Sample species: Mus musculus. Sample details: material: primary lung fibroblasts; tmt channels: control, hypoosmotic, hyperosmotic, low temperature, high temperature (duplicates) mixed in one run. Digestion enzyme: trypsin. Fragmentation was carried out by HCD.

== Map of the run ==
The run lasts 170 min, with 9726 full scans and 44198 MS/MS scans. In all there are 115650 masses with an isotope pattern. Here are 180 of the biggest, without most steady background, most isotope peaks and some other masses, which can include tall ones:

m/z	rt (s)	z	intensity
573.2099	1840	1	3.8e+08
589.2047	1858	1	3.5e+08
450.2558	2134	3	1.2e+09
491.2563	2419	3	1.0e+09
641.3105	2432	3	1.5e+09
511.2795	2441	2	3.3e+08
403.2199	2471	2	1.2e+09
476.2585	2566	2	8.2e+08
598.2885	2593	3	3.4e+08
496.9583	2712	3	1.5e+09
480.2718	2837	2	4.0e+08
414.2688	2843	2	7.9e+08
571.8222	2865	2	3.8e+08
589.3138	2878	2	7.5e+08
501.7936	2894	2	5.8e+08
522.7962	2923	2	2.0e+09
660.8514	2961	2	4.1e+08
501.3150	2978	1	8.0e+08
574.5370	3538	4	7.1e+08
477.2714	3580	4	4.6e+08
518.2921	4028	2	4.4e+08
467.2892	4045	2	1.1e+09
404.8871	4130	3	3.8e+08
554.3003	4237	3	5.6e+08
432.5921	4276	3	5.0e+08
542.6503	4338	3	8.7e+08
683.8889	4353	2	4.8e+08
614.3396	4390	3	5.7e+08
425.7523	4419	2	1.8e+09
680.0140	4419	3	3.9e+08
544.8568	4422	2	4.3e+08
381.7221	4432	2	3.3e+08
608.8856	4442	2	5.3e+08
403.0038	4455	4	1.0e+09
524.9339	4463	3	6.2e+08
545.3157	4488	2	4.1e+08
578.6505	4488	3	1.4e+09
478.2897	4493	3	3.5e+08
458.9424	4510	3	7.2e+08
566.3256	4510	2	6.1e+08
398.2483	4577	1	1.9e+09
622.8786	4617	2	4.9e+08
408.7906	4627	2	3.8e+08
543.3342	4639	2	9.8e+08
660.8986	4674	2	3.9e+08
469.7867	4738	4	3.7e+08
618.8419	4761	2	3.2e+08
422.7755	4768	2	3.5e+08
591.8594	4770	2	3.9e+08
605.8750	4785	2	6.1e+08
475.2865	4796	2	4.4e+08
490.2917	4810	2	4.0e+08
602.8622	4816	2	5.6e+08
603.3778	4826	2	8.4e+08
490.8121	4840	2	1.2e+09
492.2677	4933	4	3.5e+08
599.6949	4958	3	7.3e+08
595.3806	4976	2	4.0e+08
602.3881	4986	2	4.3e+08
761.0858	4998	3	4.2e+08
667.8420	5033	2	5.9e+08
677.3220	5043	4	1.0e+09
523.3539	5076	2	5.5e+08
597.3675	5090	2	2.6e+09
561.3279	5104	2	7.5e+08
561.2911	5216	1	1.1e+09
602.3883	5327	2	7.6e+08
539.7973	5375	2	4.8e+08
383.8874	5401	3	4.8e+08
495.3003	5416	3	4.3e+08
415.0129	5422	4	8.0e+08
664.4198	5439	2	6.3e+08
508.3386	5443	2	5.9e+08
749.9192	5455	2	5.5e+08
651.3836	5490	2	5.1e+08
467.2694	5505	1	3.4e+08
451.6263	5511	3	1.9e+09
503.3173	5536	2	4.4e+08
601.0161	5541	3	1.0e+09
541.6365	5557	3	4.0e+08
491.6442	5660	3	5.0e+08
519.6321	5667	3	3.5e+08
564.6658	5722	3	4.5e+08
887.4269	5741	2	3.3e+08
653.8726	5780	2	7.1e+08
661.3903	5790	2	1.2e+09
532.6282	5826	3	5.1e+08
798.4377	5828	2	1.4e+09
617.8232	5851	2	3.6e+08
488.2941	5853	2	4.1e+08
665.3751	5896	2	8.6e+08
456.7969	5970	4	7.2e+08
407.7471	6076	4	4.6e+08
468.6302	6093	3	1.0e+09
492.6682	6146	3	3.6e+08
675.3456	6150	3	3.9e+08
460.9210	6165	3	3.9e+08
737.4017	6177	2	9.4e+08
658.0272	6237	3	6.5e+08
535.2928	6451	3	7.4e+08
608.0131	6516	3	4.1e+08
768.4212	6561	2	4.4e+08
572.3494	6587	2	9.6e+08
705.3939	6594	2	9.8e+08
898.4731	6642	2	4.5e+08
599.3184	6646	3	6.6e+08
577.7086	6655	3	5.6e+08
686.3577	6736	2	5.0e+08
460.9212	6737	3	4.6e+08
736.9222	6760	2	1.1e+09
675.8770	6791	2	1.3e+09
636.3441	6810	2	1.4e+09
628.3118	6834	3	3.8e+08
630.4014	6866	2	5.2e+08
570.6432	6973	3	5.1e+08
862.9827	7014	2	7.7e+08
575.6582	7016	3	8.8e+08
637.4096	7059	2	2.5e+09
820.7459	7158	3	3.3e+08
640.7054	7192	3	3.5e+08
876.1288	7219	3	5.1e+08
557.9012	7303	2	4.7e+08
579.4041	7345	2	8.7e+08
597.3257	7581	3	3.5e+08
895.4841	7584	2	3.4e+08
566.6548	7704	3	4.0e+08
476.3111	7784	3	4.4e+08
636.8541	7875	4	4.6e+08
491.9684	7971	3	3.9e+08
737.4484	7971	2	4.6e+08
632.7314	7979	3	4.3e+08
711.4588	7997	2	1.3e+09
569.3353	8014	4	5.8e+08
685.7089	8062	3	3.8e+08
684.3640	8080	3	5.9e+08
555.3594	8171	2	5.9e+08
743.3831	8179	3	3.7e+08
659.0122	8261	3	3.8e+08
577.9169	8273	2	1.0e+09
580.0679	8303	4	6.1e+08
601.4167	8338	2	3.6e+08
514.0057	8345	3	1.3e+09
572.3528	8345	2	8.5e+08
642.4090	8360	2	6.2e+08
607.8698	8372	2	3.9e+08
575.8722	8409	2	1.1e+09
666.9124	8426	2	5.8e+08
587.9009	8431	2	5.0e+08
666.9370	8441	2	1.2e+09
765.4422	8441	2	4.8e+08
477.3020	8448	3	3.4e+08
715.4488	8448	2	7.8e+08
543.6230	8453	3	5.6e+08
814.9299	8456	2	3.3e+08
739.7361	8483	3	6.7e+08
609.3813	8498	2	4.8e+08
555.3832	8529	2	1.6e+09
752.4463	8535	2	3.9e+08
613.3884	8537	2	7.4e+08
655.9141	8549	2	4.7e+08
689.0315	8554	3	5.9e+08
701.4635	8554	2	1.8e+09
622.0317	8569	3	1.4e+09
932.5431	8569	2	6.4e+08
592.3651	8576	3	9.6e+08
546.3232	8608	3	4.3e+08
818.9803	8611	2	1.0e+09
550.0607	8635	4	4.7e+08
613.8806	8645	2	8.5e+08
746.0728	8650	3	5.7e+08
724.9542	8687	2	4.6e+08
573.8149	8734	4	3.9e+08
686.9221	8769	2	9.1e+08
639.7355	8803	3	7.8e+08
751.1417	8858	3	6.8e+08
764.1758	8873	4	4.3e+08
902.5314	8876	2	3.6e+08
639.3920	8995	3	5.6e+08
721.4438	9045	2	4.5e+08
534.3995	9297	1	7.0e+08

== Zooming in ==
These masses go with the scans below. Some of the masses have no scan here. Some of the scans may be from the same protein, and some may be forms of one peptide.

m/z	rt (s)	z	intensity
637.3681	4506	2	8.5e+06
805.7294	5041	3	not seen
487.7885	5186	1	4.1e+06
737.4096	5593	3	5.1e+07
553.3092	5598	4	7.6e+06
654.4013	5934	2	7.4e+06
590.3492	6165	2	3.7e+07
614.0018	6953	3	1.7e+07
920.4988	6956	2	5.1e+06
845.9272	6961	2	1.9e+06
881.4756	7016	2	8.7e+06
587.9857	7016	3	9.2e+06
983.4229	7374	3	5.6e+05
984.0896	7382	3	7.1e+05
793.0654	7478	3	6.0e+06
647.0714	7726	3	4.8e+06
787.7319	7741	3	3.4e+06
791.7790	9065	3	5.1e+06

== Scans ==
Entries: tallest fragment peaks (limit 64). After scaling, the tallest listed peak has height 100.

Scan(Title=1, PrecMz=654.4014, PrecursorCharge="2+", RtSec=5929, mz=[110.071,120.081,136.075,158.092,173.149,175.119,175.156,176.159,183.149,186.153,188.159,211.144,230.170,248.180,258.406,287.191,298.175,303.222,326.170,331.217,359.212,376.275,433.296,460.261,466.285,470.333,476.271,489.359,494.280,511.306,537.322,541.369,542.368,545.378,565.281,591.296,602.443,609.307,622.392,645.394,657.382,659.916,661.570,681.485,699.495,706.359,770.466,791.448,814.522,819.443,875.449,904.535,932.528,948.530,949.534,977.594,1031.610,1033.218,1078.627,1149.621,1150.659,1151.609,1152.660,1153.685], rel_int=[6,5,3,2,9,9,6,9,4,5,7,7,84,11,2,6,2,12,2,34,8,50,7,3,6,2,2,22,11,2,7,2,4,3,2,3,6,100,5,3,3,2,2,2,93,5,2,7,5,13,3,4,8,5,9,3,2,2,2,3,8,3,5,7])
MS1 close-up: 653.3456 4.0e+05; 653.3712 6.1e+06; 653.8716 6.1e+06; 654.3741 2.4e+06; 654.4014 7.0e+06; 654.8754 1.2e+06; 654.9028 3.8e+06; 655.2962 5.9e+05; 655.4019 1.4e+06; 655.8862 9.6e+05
Annotated peaks: imm(Y) (136.075); int. PL-CO (183.149); int. PL (211.144); intact tag (230.170); a1 (303.222); int. DPL (326.170); b1 (331.217); y1 (376.275); a2 (466.285); b2-H2O (476.271); y2 (489.359); b2 (494.280); b3-H2O (591.296); y3 (602.443); b3 (609.307); precursor-H2O 2+ (645.394); y4-H2O (681.485); y4 (699.495); b4 (706.359); a5 (791.448); y5 (814.522); b5 (819.443); a6 (904.535); b6 (932.528); y6 (977.594)
Top hit: [TMT6plex]-TYDPLIK[TMT6plex], near certain
Protein: Semaphorin-3D (Sema3d, Q8BH34)

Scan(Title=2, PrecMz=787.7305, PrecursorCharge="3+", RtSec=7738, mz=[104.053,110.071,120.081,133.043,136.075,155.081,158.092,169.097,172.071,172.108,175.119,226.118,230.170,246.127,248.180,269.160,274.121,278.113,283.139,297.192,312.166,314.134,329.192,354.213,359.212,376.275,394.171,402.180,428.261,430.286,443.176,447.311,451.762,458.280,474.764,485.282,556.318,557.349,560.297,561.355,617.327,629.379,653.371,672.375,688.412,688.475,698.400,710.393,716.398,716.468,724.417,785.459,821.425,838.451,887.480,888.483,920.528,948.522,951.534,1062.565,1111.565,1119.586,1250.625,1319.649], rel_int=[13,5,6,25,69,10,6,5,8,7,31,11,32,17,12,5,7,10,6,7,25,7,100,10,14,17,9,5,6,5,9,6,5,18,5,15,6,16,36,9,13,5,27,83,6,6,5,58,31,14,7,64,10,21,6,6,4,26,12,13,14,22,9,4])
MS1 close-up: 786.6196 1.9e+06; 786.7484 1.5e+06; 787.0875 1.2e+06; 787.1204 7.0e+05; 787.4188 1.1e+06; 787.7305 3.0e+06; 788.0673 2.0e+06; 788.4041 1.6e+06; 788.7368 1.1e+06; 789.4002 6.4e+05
Annotated peaks: imm(M) (104.053); imm(C(cam)) (133.043); imm(Y) (136.075); int. GP (155.081); y1-NH3 (158.092); int. PA (169.097); int. NG (172.071); y1 (175.119); int. GPA (226.118); intact tag (230.170); int. C[Carbamidomethyl]L-CO (246.127); int. C[Carbamidomethyl]L (274.121); int. YN (278.113); int. QGP (283.139); y3-NH3 (312.166); y3 (329.192); b1 (359.212); int. C[Carbamidomethyl]LQ (402.180); y4 (428.261); a2 (430.286); b2 (458.280); y5 (485.282); y6 (556.318); b3 (557.349); y7 (653.371); b4 (672.375); y8 (710.393); b5 (785.459); y9-NH3 (821.425); y9 (838.451); a6 (920.528); b6 (948.522); y10 (951.534); b7 (1062.565); y11 (1111.565); b8 (1119.586); b9 (1250.625)
Top hit: [TMT6plex]-EVVDLYNGMC[Carbamidomethyl]LQGPAGVPGR, near certain
Protein: Collagen triple helix repeat-containing protein 1 (Cthrc1, Q9D1D6)
Probably mixed in: [TMT6plex]-C[Carbamidomethyl]NLVPTDEITVYYNAK[TMT6plex], charge 3, m/z 786.75; its peaks: y1 (376.275); y2 (447.311); y3 (561.355); b3 (617.327); b4 (716.398); y4 (724.417); y5 (887.480)

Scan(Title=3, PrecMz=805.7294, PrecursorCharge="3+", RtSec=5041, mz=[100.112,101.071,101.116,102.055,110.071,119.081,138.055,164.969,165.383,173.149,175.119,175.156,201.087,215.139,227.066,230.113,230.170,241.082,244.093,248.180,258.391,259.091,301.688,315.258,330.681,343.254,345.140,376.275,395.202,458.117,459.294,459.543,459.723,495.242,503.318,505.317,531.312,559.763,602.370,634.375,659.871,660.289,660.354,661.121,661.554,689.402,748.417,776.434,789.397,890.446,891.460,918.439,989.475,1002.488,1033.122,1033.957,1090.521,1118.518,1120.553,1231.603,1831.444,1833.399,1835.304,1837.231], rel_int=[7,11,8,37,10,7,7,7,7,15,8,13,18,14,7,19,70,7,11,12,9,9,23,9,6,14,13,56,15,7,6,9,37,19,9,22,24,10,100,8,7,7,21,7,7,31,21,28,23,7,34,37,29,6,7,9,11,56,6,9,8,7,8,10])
Annotated peaks: imm(Q) (101.071); imm(E) (102.055); intact tag (230.170); y3 2+ (301.688); int. TQD (345.140); y1 (376.275); y2 (505.317); b3-CH4SO (531.312); y3 (602.370); b4-CH4SO (660.354); y4 (689.402); y5 (776.434); b5-CH4SO (789.397); y6 (891.460); b6-CH4SO (918.439); b7-CH4SO (989.475); y7-NH3 (1002.488); b8-CH4SO (1118.518); b9-CH4SO (1231.603)
Top hit: [TMT6plex]-M[Oxidation]FAEEEAELTQDSSPEK[TMT6plex], very likely
Protein: Nucleotide exchange factor SIL1 (Sil1, Q9EPK6)

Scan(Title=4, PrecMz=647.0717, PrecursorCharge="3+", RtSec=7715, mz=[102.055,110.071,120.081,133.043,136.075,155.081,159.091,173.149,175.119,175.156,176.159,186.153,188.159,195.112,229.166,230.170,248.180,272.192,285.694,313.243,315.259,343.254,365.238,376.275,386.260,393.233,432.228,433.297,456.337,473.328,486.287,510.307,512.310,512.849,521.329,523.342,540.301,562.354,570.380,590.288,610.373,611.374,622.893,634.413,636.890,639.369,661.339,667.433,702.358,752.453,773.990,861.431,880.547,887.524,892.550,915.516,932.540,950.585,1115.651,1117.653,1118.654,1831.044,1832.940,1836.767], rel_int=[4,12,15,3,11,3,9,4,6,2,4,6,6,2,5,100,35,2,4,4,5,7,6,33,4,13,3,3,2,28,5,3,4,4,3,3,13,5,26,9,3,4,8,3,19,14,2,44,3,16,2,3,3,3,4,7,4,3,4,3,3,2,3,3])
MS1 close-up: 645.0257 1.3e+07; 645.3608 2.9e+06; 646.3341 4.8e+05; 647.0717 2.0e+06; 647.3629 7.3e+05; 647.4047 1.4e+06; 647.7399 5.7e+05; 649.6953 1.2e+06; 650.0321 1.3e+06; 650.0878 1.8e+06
Annotated peaks: imm(F) (120.081); imm(Y) (136.075); int. PP (195.112); intact tag (230.170); y3 2+ (285.694); a1 (365.238); y1 (376.275); b1 (393.233); y2 (473.328); a2 (512.310); y5 2+ (512.849); int. YK[TMT6plex] (521.329); b2 (540.301); y3 (570.380); a3 (611.374); int. LYK[TMT6plex] (634.413); b6 2+ (636.890); b3 (639.369); y4 (667.433); b4 (752.453); y9 2+ (773.990); a5 (887.524); b5 (915.516)
Top hit: [TMT6plex]-YFVLYK[TMT6plex]PPPK[TMT6plex], near certain
Protein: Activating signal cointegrator 1 complex subunit 2 (Ascc2, Q91WR3)

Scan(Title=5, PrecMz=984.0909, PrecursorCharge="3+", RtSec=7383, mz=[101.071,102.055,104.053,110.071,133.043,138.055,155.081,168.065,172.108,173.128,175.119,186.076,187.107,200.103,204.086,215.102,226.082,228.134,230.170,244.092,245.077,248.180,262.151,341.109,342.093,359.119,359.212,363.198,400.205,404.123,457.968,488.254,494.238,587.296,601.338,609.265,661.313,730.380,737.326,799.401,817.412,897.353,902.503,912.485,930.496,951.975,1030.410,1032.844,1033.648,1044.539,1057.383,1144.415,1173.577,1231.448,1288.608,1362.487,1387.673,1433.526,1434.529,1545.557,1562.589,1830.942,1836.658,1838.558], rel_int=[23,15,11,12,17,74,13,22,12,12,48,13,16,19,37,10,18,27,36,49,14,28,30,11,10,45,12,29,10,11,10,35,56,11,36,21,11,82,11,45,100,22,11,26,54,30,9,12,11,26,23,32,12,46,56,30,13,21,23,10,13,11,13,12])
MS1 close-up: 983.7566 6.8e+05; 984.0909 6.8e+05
Annotated peaks: imm(Q) (101.071); imm(E) (102.055); imm(M) (104.053); imm(C(cam)) (133.043); int. QA-CO (172.108); y1 (175.119); int. DV-CO (187.107); int. QA (200.103); int. DV (215.102); int. NE-H2O (226.082); int. IN (228.134); intact tag (230.170); int. NE (244.092); int. ED (245.077); y2 (262.151); int. NED-H2O (341.109); int. NED (359.119); b1 (359.212); y3 (363.198); int. C[Carbamidomethyl]QD (404.123); b2 (488.254); y4 (494.238); b3 (601.338); y5 (609.265); b4 (730.380); y6 (737.326); b5-H2O (799.401); b5 (817.412); y7 (897.353); a6 (902.503); b6-H2O (912.485); b6 (930.496); b7 (1044.539); y8 (1057.383); y9 (1144.415); b8 (1173.577); y10 (1231.448); b9 (1288.608); y11 (1362.487); b10 (1387.673); y12 (1433.526); y12 isotope (1434.529)
Top hit: [TMT6plex]-EELESINEDVQAMSSC[Carbamidomethyl]C[Carbamidomethyl]QDMTSR as its M+2 isotope, near certain
Protein: Conserved oligomeric Golgi complex subunit 6 (Cog6, Q8R3I3)

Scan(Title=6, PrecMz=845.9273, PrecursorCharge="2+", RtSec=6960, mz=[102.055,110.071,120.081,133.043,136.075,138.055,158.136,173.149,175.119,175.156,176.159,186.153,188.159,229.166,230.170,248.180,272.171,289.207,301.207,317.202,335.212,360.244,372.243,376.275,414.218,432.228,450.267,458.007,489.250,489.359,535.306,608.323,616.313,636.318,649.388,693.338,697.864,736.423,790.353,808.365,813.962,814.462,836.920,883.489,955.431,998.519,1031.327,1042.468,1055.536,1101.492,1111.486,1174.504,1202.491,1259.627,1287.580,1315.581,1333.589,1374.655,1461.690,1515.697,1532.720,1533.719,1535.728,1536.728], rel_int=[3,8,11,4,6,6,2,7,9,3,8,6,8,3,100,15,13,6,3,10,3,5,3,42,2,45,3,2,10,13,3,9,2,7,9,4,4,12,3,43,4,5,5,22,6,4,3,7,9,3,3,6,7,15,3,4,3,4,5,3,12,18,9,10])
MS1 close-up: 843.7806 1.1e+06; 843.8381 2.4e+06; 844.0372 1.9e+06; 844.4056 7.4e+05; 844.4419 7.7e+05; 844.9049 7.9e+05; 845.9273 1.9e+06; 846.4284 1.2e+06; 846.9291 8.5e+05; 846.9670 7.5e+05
Annotated peaks: imm(F) (120.081); imm(C(cam)) (133.043); intact tag (230.170); a1 (289.207); b1 (317.202); y1 (376.275); b2-H2O (414.218); b2 (432.228); b3 (489.250); y2 (489.359); a4 (608.323); b4 (636.318); y3 (649.388); b5 (693.338); y4 (736.423); b6-H2O (790.353); b6 (808.365); precursor-H2O 2+ (836.920); y5 (883.489); b7 (955.431); y6 (998.519); b8 (1042.468); y7 (1055.536); a9 (1174.504); b9 (1202.491); y9 (1259.627); a10 (1287.580); b10 (1315.581); y10 (1374.655)
Top hit: [TMT6plex]-SDGFGDFSC[Carbamidomethyl]LK[TMT6plex], near certain
Protein: Transcriptional repressor NF-X1 (Nfx1, B1AY10)

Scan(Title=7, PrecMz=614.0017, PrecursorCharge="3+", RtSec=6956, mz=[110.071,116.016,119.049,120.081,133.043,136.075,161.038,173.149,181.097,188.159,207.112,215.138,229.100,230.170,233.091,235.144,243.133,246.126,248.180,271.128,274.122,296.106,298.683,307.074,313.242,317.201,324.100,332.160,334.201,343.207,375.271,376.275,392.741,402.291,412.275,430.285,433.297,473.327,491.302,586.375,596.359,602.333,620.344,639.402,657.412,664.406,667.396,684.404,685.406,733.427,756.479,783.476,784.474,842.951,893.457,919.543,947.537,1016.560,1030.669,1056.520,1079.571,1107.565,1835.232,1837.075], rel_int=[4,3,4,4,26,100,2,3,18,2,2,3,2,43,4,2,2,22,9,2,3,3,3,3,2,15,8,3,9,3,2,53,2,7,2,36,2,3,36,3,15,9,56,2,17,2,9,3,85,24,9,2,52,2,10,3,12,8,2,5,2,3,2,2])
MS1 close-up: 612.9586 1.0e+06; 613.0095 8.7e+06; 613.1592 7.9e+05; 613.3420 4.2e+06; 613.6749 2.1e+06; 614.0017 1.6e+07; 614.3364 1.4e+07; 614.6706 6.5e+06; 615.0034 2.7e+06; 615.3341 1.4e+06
Annotated peaks: imm(C(cam)) (133.043); imm(Y) (136.075); int. IE-CO (215.138); intact tag (230.170); int. IE (243.133); int. C[Carbamidomethyl]I-CO (246.126); int. C[Carbamidomethyl]I (274.122); int. YC[Carbamidomethyl]-CO (296.106); b1 (317.201); int. YC[Carbamidomethyl] (324.100); y1 (376.275); a2 (402.291); b2-H2O (412.275); b2 (430.285); y2 (491.302); b4-H2O (596.359); y3-H2O (602.333); y3 (620.344); a5 (657.412); b5-H2O (667.396); b5 (685.406); y4 (733.427); a6 (756.479); b6 (784.474); y5 (893.457); a7 (919.543); b7 (947.537); y6 (1056.520); a8 (1079.571); b8 (1107.565)
Top hit: [TMT6plex]-SLPSAVYC[Carbamidomethyl]IEDK[TMT6plex], near certain
Protein: U4/U6.U5 tri-snRNP-associated protein 1 (Sart1, Q9Z315)

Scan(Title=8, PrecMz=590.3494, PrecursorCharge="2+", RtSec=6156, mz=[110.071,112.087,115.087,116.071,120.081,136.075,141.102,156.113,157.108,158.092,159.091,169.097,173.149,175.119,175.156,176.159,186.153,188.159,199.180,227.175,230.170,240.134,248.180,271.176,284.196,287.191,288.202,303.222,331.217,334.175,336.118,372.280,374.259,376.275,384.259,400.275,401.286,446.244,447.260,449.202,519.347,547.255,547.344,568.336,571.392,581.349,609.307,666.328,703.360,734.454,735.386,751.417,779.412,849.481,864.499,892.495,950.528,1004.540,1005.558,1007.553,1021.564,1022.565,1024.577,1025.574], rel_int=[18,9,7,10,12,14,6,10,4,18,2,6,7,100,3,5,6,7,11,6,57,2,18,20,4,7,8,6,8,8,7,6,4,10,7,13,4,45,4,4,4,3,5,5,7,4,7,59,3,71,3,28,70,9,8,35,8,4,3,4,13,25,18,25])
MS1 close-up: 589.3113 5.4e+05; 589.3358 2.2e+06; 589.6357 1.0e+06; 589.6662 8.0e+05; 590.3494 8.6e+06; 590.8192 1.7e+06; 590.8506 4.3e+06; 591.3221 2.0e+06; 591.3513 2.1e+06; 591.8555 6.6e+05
Annotated peaks: imm(R-NH3) (112.087); imm(Y) (136.075); y1-H2O (157.108); y1-NH3 (158.092); y1 (175.119); int. LL-CO (199.180); int. LL (227.175); intact tag (230.170); y2-NH3 (271.176); int. GLL (284.196); y2 (288.202); a1 (303.222); b1 (331.217); int. YGL (334.175); int. DYG (336.118); y3-NH3 (384.259); y3 (401.286); b2 (446.244); int. YGLL (447.260); int. DYGL (449.202); y5 (571.392); precursor-H2O 2+ (581.349); b3 (609.307); b4 (666.328); y6 (734.454); a5 (751.417); b5 (779.412); y7 (849.481); a6 (864.499); b6 (892.495)
Top hit: [TMT6plex]-TDYGLLIR, near certain
Protein: Semaphorin-3D (Sema3d, Q8BH34)

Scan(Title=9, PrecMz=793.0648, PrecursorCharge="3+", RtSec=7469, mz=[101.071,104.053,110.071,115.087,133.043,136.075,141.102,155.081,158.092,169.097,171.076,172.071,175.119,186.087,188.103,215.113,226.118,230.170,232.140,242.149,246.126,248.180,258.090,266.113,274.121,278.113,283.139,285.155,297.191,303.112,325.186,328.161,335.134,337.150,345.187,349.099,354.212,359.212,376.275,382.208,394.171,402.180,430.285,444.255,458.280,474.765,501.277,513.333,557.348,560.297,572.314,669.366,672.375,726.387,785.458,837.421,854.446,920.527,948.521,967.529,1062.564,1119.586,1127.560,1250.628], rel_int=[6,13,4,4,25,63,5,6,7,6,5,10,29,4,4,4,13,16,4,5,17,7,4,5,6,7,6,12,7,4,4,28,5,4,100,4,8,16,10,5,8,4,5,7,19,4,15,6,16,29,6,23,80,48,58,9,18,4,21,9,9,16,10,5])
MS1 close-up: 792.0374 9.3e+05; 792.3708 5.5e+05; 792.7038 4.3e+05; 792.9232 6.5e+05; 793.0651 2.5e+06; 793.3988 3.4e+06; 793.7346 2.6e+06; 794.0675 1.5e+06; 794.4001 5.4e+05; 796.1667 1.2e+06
Relative to scan 2, the neutral mass is about 16.00 Da heavier. The peaks in common include that scan's b3, b4, b5, b6, b7, b8, b9 and y1. Shifted by that mass: that scan's y3 to 345.187, y4 to 444.255, y5 to 501.277, y6 to 572.314, y7 to 669.366.
Annotated peaks: imm(Q) (101.071); imm(M) (104.053); imm(C(cam)) (133.043); imm(Y) (136.075); int. PA-CO (141.102); int. GP (155.081); y1-NH3 (158.092); int. PA (169.097); int. P[Oxidation]G (171.076); int. NG (172.071); y1 (175.119); int. QG (186.087); y2-NH3 (215.113); int. GPA (226.118); intact tag (230.170); y2 (232.140); int. LQ (242.149); int. C[Carbamidomethyl]L-CO (246.126); int. C[Carbamidomethyl]L (274.121); int. YN (278.113); int. QGP (283.139); int. NGM (303.112); int. PAGV (325.186); y3-NH3 (328.161); int. YNG (335.134); y3 (345.187); int. GMC[Carbamidomethyl] (349.099); b1 (359.212); int. C[Carbamidomethyl]LQ (402.180); a2 (430.285); y4 (444.255); b2 (458.280); y5 (501.277); b3 (557.348); y6 (572.314); y7 (669.366); b4 (672.375); y8 (726.387); b5 (785.458); y9-NH3 (837.421); y9 (854.446); a6 (920.527); b6 (948.521); y10 (967.529); b7 (1062.564); b8 (1119.586); y11 (1127.560); b9 (1250.628)
Top hit: [TMT6plex]-EVVDLYNGMC[Carbamidomethyl]LQGPAGVP[Oxidation]GR, near certain
Protein: Collagen triple helix repeat-containing protein 1 (Cthrc1, Q9D1D6)

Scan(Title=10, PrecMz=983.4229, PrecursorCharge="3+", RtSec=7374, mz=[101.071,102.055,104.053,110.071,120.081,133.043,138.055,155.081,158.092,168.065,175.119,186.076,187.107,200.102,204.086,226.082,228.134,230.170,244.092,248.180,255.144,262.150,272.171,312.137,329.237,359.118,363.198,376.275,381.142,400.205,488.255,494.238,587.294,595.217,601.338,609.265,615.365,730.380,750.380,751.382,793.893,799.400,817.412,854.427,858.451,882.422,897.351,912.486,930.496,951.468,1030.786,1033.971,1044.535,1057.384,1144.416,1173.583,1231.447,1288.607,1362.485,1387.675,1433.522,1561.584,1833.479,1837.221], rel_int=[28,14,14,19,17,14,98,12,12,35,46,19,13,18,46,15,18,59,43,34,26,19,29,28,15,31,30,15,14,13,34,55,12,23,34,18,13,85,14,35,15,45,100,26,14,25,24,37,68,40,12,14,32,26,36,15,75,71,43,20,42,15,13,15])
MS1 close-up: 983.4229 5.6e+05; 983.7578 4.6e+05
Annotated peaks: imm(Q) (101.071); imm(E) (102.055); imm(M) (104.053); imm(C(cam)) (133.043); y1-NH3 (158.092); y1 (175.119); int. QA (200.102); int. NE-H2O (226.082); int. IN (228.134); intact tag (230.170); int. NE (244.092); y2 (262.150); int. NED (359.118); y3 (363.198); b2 (488.255); y4 (494.238); b3 (601.338); y5 (609.265); b4 (730.380); b5-H2O (799.400); b5 (817.412); y7 (897.351); b6-H2O (912.486); b6 (930.496); b7 (1044.535); y8 (1057.384); y9 (1144.416); b8 (1173.583); y10 (1231.447); b9 (1288.607); y11 (1362.485); b10 (1387.675); y12 (1433.522); y13 (1561.584)
Top hit: [TMT6plex]-EELESINEDVQAMSSC[Carbamidomethyl]C[Carbamidomethyl]QDMTSR, near certain
Protein: Conserved oligomeric Golgi complex subunit 6 (Cog6, Q8R3I3)

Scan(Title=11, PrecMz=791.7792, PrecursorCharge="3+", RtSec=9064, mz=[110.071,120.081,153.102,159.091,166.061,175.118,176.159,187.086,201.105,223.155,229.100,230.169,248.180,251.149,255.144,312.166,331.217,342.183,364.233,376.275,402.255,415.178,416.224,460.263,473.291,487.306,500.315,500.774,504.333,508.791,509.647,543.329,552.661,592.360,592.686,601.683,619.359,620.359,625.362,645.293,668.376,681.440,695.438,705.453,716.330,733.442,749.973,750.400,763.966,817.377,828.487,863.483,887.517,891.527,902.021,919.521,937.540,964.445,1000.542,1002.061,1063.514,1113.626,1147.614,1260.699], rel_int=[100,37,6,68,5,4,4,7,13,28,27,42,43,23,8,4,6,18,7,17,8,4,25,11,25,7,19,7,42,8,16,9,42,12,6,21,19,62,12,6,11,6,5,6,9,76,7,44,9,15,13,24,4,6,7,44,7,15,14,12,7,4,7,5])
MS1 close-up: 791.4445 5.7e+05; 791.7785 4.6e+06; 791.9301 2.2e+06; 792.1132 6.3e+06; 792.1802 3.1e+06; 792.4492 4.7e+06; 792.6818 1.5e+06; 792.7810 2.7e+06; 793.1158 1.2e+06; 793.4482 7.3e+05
Annotated peaks: imm(H) (110.071); imm(F) (120.081); imm(W) (159.091); int. PM-CO (201.105); int. IH-CO (223.155); int. PM (229.100); intact tag (230.169); int. IH (251.149); b1 (331.217); int. PML (342.183); int. LIH (364.233); y1 (376.275); b2 (402.255); int. WPM (415.178); b3 (473.291); y2-NH3 (487.306); y6 2+ (500.774); y2 (504.333); a4 (592.360); y3 (619.359); b4 (620.359); b5 (733.442); y4 (750.400); y5 (863.483); a6 (891.527); b6 (919.521); y6 (1000.542); y7 (1113.626); b8 (1147.614); b9 (1260.699)
Top hit: [TMT6plex]-TAAFIWPMLIHIMDQK[TMT6plex], near certain
Protein: ATP-dependent RNA helicase DDX42 (Ddx42, Q810A7)

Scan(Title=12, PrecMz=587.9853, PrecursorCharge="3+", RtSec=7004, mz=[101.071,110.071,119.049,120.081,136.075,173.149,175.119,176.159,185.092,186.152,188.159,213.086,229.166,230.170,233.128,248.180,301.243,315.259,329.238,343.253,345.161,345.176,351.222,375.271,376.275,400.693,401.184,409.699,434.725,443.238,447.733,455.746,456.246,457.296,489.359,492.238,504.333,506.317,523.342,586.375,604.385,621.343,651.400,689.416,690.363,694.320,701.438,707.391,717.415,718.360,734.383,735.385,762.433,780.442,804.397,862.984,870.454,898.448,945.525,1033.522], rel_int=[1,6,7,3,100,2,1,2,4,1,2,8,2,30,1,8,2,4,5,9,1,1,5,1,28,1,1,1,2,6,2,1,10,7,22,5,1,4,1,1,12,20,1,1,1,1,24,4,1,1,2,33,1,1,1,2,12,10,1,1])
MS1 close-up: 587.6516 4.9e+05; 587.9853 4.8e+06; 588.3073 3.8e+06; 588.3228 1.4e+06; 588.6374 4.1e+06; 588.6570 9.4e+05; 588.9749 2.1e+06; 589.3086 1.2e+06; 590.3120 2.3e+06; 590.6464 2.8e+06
Annotated peaks: imm(Y) (136.075); int. PD-CO (185.092); int. PD (213.086); intact tag (230.170); a1 (315.259); b1 (343.253); y4 2+ (351.222); y1 (376.275); y2 (489.359); b2 (506.317); y3-H2O (586.375); y3 (604.385); b3 (621.343); y4 (701.438); a4 (707.391); b4-NH3 (718.360); b4 (735.385); a5 (870.454); b5 (898.448)
Top hit: [TMT6plex]-IYDNYYPDLK[TMT6plex], near certain
Protein: Coxsackievirus and adenovirus receptor homolog (Cxadr, P97792)

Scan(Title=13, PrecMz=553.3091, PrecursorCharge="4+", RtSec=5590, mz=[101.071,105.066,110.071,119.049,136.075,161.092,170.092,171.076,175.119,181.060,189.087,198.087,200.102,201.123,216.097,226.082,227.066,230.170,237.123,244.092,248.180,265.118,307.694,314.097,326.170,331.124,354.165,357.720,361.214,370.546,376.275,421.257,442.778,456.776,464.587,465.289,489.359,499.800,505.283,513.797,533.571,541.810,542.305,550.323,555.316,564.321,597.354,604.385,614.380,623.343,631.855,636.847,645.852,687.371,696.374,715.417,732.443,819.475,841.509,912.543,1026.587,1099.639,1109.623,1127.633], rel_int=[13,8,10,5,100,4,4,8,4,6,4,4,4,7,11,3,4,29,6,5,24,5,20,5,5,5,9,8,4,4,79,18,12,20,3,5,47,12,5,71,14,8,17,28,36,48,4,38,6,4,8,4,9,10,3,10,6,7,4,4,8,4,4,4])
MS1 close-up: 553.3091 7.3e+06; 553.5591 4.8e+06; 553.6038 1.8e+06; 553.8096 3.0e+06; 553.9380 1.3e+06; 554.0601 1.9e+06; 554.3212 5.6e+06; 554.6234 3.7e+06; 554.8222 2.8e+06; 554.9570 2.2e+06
Annotated peaks: imm(Q) (101.071); imm(Y) (136.075); int. TS-CO (161.092); int. TS-H2O (171.076); int. TS (189.087); int. NT-H2O (198.087); int. NT (216.097); intact tag (230.170); int. TY-CO (237.123); int. QD (244.092); int. TY (265.118); b3 2+ (307.694); int. SQD (331.124); y4-H2O 2+ (357.720); y1 (376.275); b5 2+ (421.257); b6 2+ (456.776); y2 (489.359); b7-NH3 2+ (505.283); b7 2+ (513.797); b8-H2O 2+ (555.316); b8 2+ (564.321); b3-NH3 (597.354); y3 (604.385); b3 (614.380); b9-H2O 2+ (636.847); b9 2+ (645.852); b10-H2O 2+ (687.371); b10 2+ (696.374); y4-NH3 (715.417); y4 (732.443); y5 (819.475); b5 (841.509); b6 (912.543); b7 (1026.587); a8 (1099.639); b8-H2O (1109.623); b8 (1127.633)
Top hit: [TMT6plex]-RLDINANTYTSQDLK[TMT6plex], near certain
Protein: Nucleotide exchange factor SIL1 (Sil1, Q9EPK6)

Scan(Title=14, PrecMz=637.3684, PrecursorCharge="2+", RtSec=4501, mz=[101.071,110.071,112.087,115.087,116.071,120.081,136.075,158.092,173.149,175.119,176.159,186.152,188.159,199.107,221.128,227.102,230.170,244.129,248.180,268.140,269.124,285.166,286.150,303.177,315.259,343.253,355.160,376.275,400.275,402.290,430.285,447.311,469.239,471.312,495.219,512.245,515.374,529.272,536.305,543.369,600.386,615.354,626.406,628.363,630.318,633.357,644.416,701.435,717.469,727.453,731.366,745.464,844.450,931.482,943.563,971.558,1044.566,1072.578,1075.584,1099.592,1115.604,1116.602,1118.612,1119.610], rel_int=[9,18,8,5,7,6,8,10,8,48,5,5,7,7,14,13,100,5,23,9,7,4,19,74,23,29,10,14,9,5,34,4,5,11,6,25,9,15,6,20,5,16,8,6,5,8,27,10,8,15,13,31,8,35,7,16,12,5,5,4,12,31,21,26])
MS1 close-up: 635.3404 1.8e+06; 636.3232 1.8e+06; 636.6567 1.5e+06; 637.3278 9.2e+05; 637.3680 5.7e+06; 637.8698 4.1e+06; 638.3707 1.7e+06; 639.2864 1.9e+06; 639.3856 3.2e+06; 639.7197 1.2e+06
Annotated peaks: imm(Q) (101.071); imm(R-NH3) (112.087); y1-NH3 (158.092); y1 (175.119); int. TP (199.107); int. PE (227.102); intact tag (230.170); y2-H2O (285.166); y2-NH3 (286.150); y2 (303.177); a1 (315.259); b1 (343.253); int. PEQ (355.160); a2 (402.290); b2 (430.285); y4-NH3 (512.245); a3 (515.374); y4 (529.272); b3 (543.369); b4-H2O (626.406); precursor-H2O 2+ (628.363); y5 (630.318); b4 (644.416); a5 (717.469); b5-H2O (727.453); y6 (731.366); b5 (745.464); y7 (844.450); y8 (931.482); a7 (943.563); b7 (971.558)
Top hit: [TMT6plex]-LSITTPEQR, near certain
Protein: Coxsackievirus and adenovirus receptor homolog (Cxadr, P97792)

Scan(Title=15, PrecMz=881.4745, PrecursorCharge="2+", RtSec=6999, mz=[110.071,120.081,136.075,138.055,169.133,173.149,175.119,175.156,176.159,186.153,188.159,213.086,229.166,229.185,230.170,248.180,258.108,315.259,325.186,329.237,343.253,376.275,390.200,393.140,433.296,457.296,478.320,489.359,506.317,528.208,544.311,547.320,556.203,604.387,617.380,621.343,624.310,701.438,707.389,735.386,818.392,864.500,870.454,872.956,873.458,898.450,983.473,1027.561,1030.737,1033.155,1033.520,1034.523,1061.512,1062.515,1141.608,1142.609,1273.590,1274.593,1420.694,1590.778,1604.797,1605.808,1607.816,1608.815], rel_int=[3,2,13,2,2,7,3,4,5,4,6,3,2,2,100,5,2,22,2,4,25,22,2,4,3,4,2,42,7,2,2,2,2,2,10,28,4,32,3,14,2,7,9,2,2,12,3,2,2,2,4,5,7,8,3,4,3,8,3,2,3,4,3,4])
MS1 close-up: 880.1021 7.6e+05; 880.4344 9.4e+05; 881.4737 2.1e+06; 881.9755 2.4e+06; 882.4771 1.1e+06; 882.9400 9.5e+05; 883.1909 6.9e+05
The same neutral mass as scan 12, at another charge and at about the same time. The peaks in common include scan 12's b2, b3, b4, b5, y1, y2, y3 and y4.
Annotated peaks: imm(Y) (136.075); int. PD (213.086); intact tag (230.170); a1 (315.259); b1 (343.253); y1 (376.275); int. YDN (393.140); a2 (478.320); y2 (489.359); b2 (506.317); int. YDNY (556.203); y3 (604.387); b3 (621.343); y4 (701.438); a4 (707.389); b4 (735.386); y5 (864.500); a5 (870.454); precursor-NH3 2+ (872.956); precursor-NH3 2+ isotope (873.458); b5 (898.450); y6 (1027.561); a6 (1033.520); b6 (1061.512); b6 isotope (1062.515); y7 (1141.608); b8 (1273.590)
Top hit: [TMT6plex]-IYDNYYPDLK[TMT6plex], near certain
Protein: Coxsackievirus and adenovirus receptor homolog (Cxadr, P97792)

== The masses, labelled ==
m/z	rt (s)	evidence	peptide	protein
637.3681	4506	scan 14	[TMT6plex]-LSITTPEQR	Cxadr
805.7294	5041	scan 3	[TMT6plex]-M[Oxidation]FAEEEAELTQDSSPEK[TMT6plex]	Sil1
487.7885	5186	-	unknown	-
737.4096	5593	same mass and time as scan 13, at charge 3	[TMT6plex]-RLDINANTYTSQDLK[TMT6plex]	Sil1
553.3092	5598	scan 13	[TMT6plex]-RLDINANTYTSQDLK[TMT6plex]	Sil1
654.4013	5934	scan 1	[TMT6plex]-TYDPLIK[TMT6plex]	Sema3d
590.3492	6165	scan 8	[TMT6plex]-TDYGLLIR	Sema3d
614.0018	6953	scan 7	[TMT6plex]-SLPSAVYC[Carbamidomethyl]IEDK[TMT6plex]	Sart1
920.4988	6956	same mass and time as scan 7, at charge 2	[TMT6plex]-SLPSAVYC[Carbamidomethyl]IEDK[TMT6plex]	Sart1
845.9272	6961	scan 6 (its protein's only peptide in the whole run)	[TMT6plex]-SDGFGDFSC[Carbamidomethyl]LK[TMT6plex]	Nfx1 (rests on one peptide)
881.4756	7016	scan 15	[TMT6plex]-IYDNYYPDLK[TMT6plex]	Cxadr
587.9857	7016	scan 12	[TMT6plex]-IYDNYYPDLK[TMT6plex]	Cxadr
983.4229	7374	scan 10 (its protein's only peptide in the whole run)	[TMT6plex]-EELESINEDVQAMSSC[Carbamidomethyl]C[Carbamidomethyl]QDMTSR	Cog6 (rests on one peptide)
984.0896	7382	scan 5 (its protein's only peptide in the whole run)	[TMT6plex]-EELESINEDVQAMSSC[Carbamidomethyl]C[Carbamidomethyl]QDMTSR as its M+2 isotope	Cog6 (rests on one peptide)
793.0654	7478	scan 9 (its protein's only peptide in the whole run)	[TMT6plex]-EVVDLYNGMC[Carbamidomethyl]LQGPAGVP[Oxidation]GR	Cthrc1 (rests on one peptide)
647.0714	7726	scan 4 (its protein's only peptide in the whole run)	[TMT6plex]-YFVLYK[TMT6plex]PPPK[TMT6plex]	Ascc2 (rests on one peptide)
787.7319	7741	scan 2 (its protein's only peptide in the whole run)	[TMT6plex]-EVVDLYNGMC[Carbamidomethyl]LQGPAGVPGR	Cthrc1 (rests on one peptide)
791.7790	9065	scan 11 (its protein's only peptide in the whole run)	[TMT6plex]-TAAFIWPMLIHIMDQK[TMT6plex]	Ddx42 (rests on one peptide)

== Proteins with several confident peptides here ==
- Scans 1 and 8: 2 peptides of Semaphorin-3D (Sema3d, Q8BH34). These scans cover residues 402-408 and 646-653 of its 777 residues.
- Scans 3 and 13: 2 peptides of Nucleotide exchange factor SIL1 (Sil1, Q9EPK6). These scans cover residues 122-136 and 348-364 of its 465 residues.
- Scans 12, 14 and 15: 2 peptides of Coxsackievirus and adenovirus receptor homolog (Cxadr, P97792). These scans cover residues 20-28 and 79-88 of its 365 residues.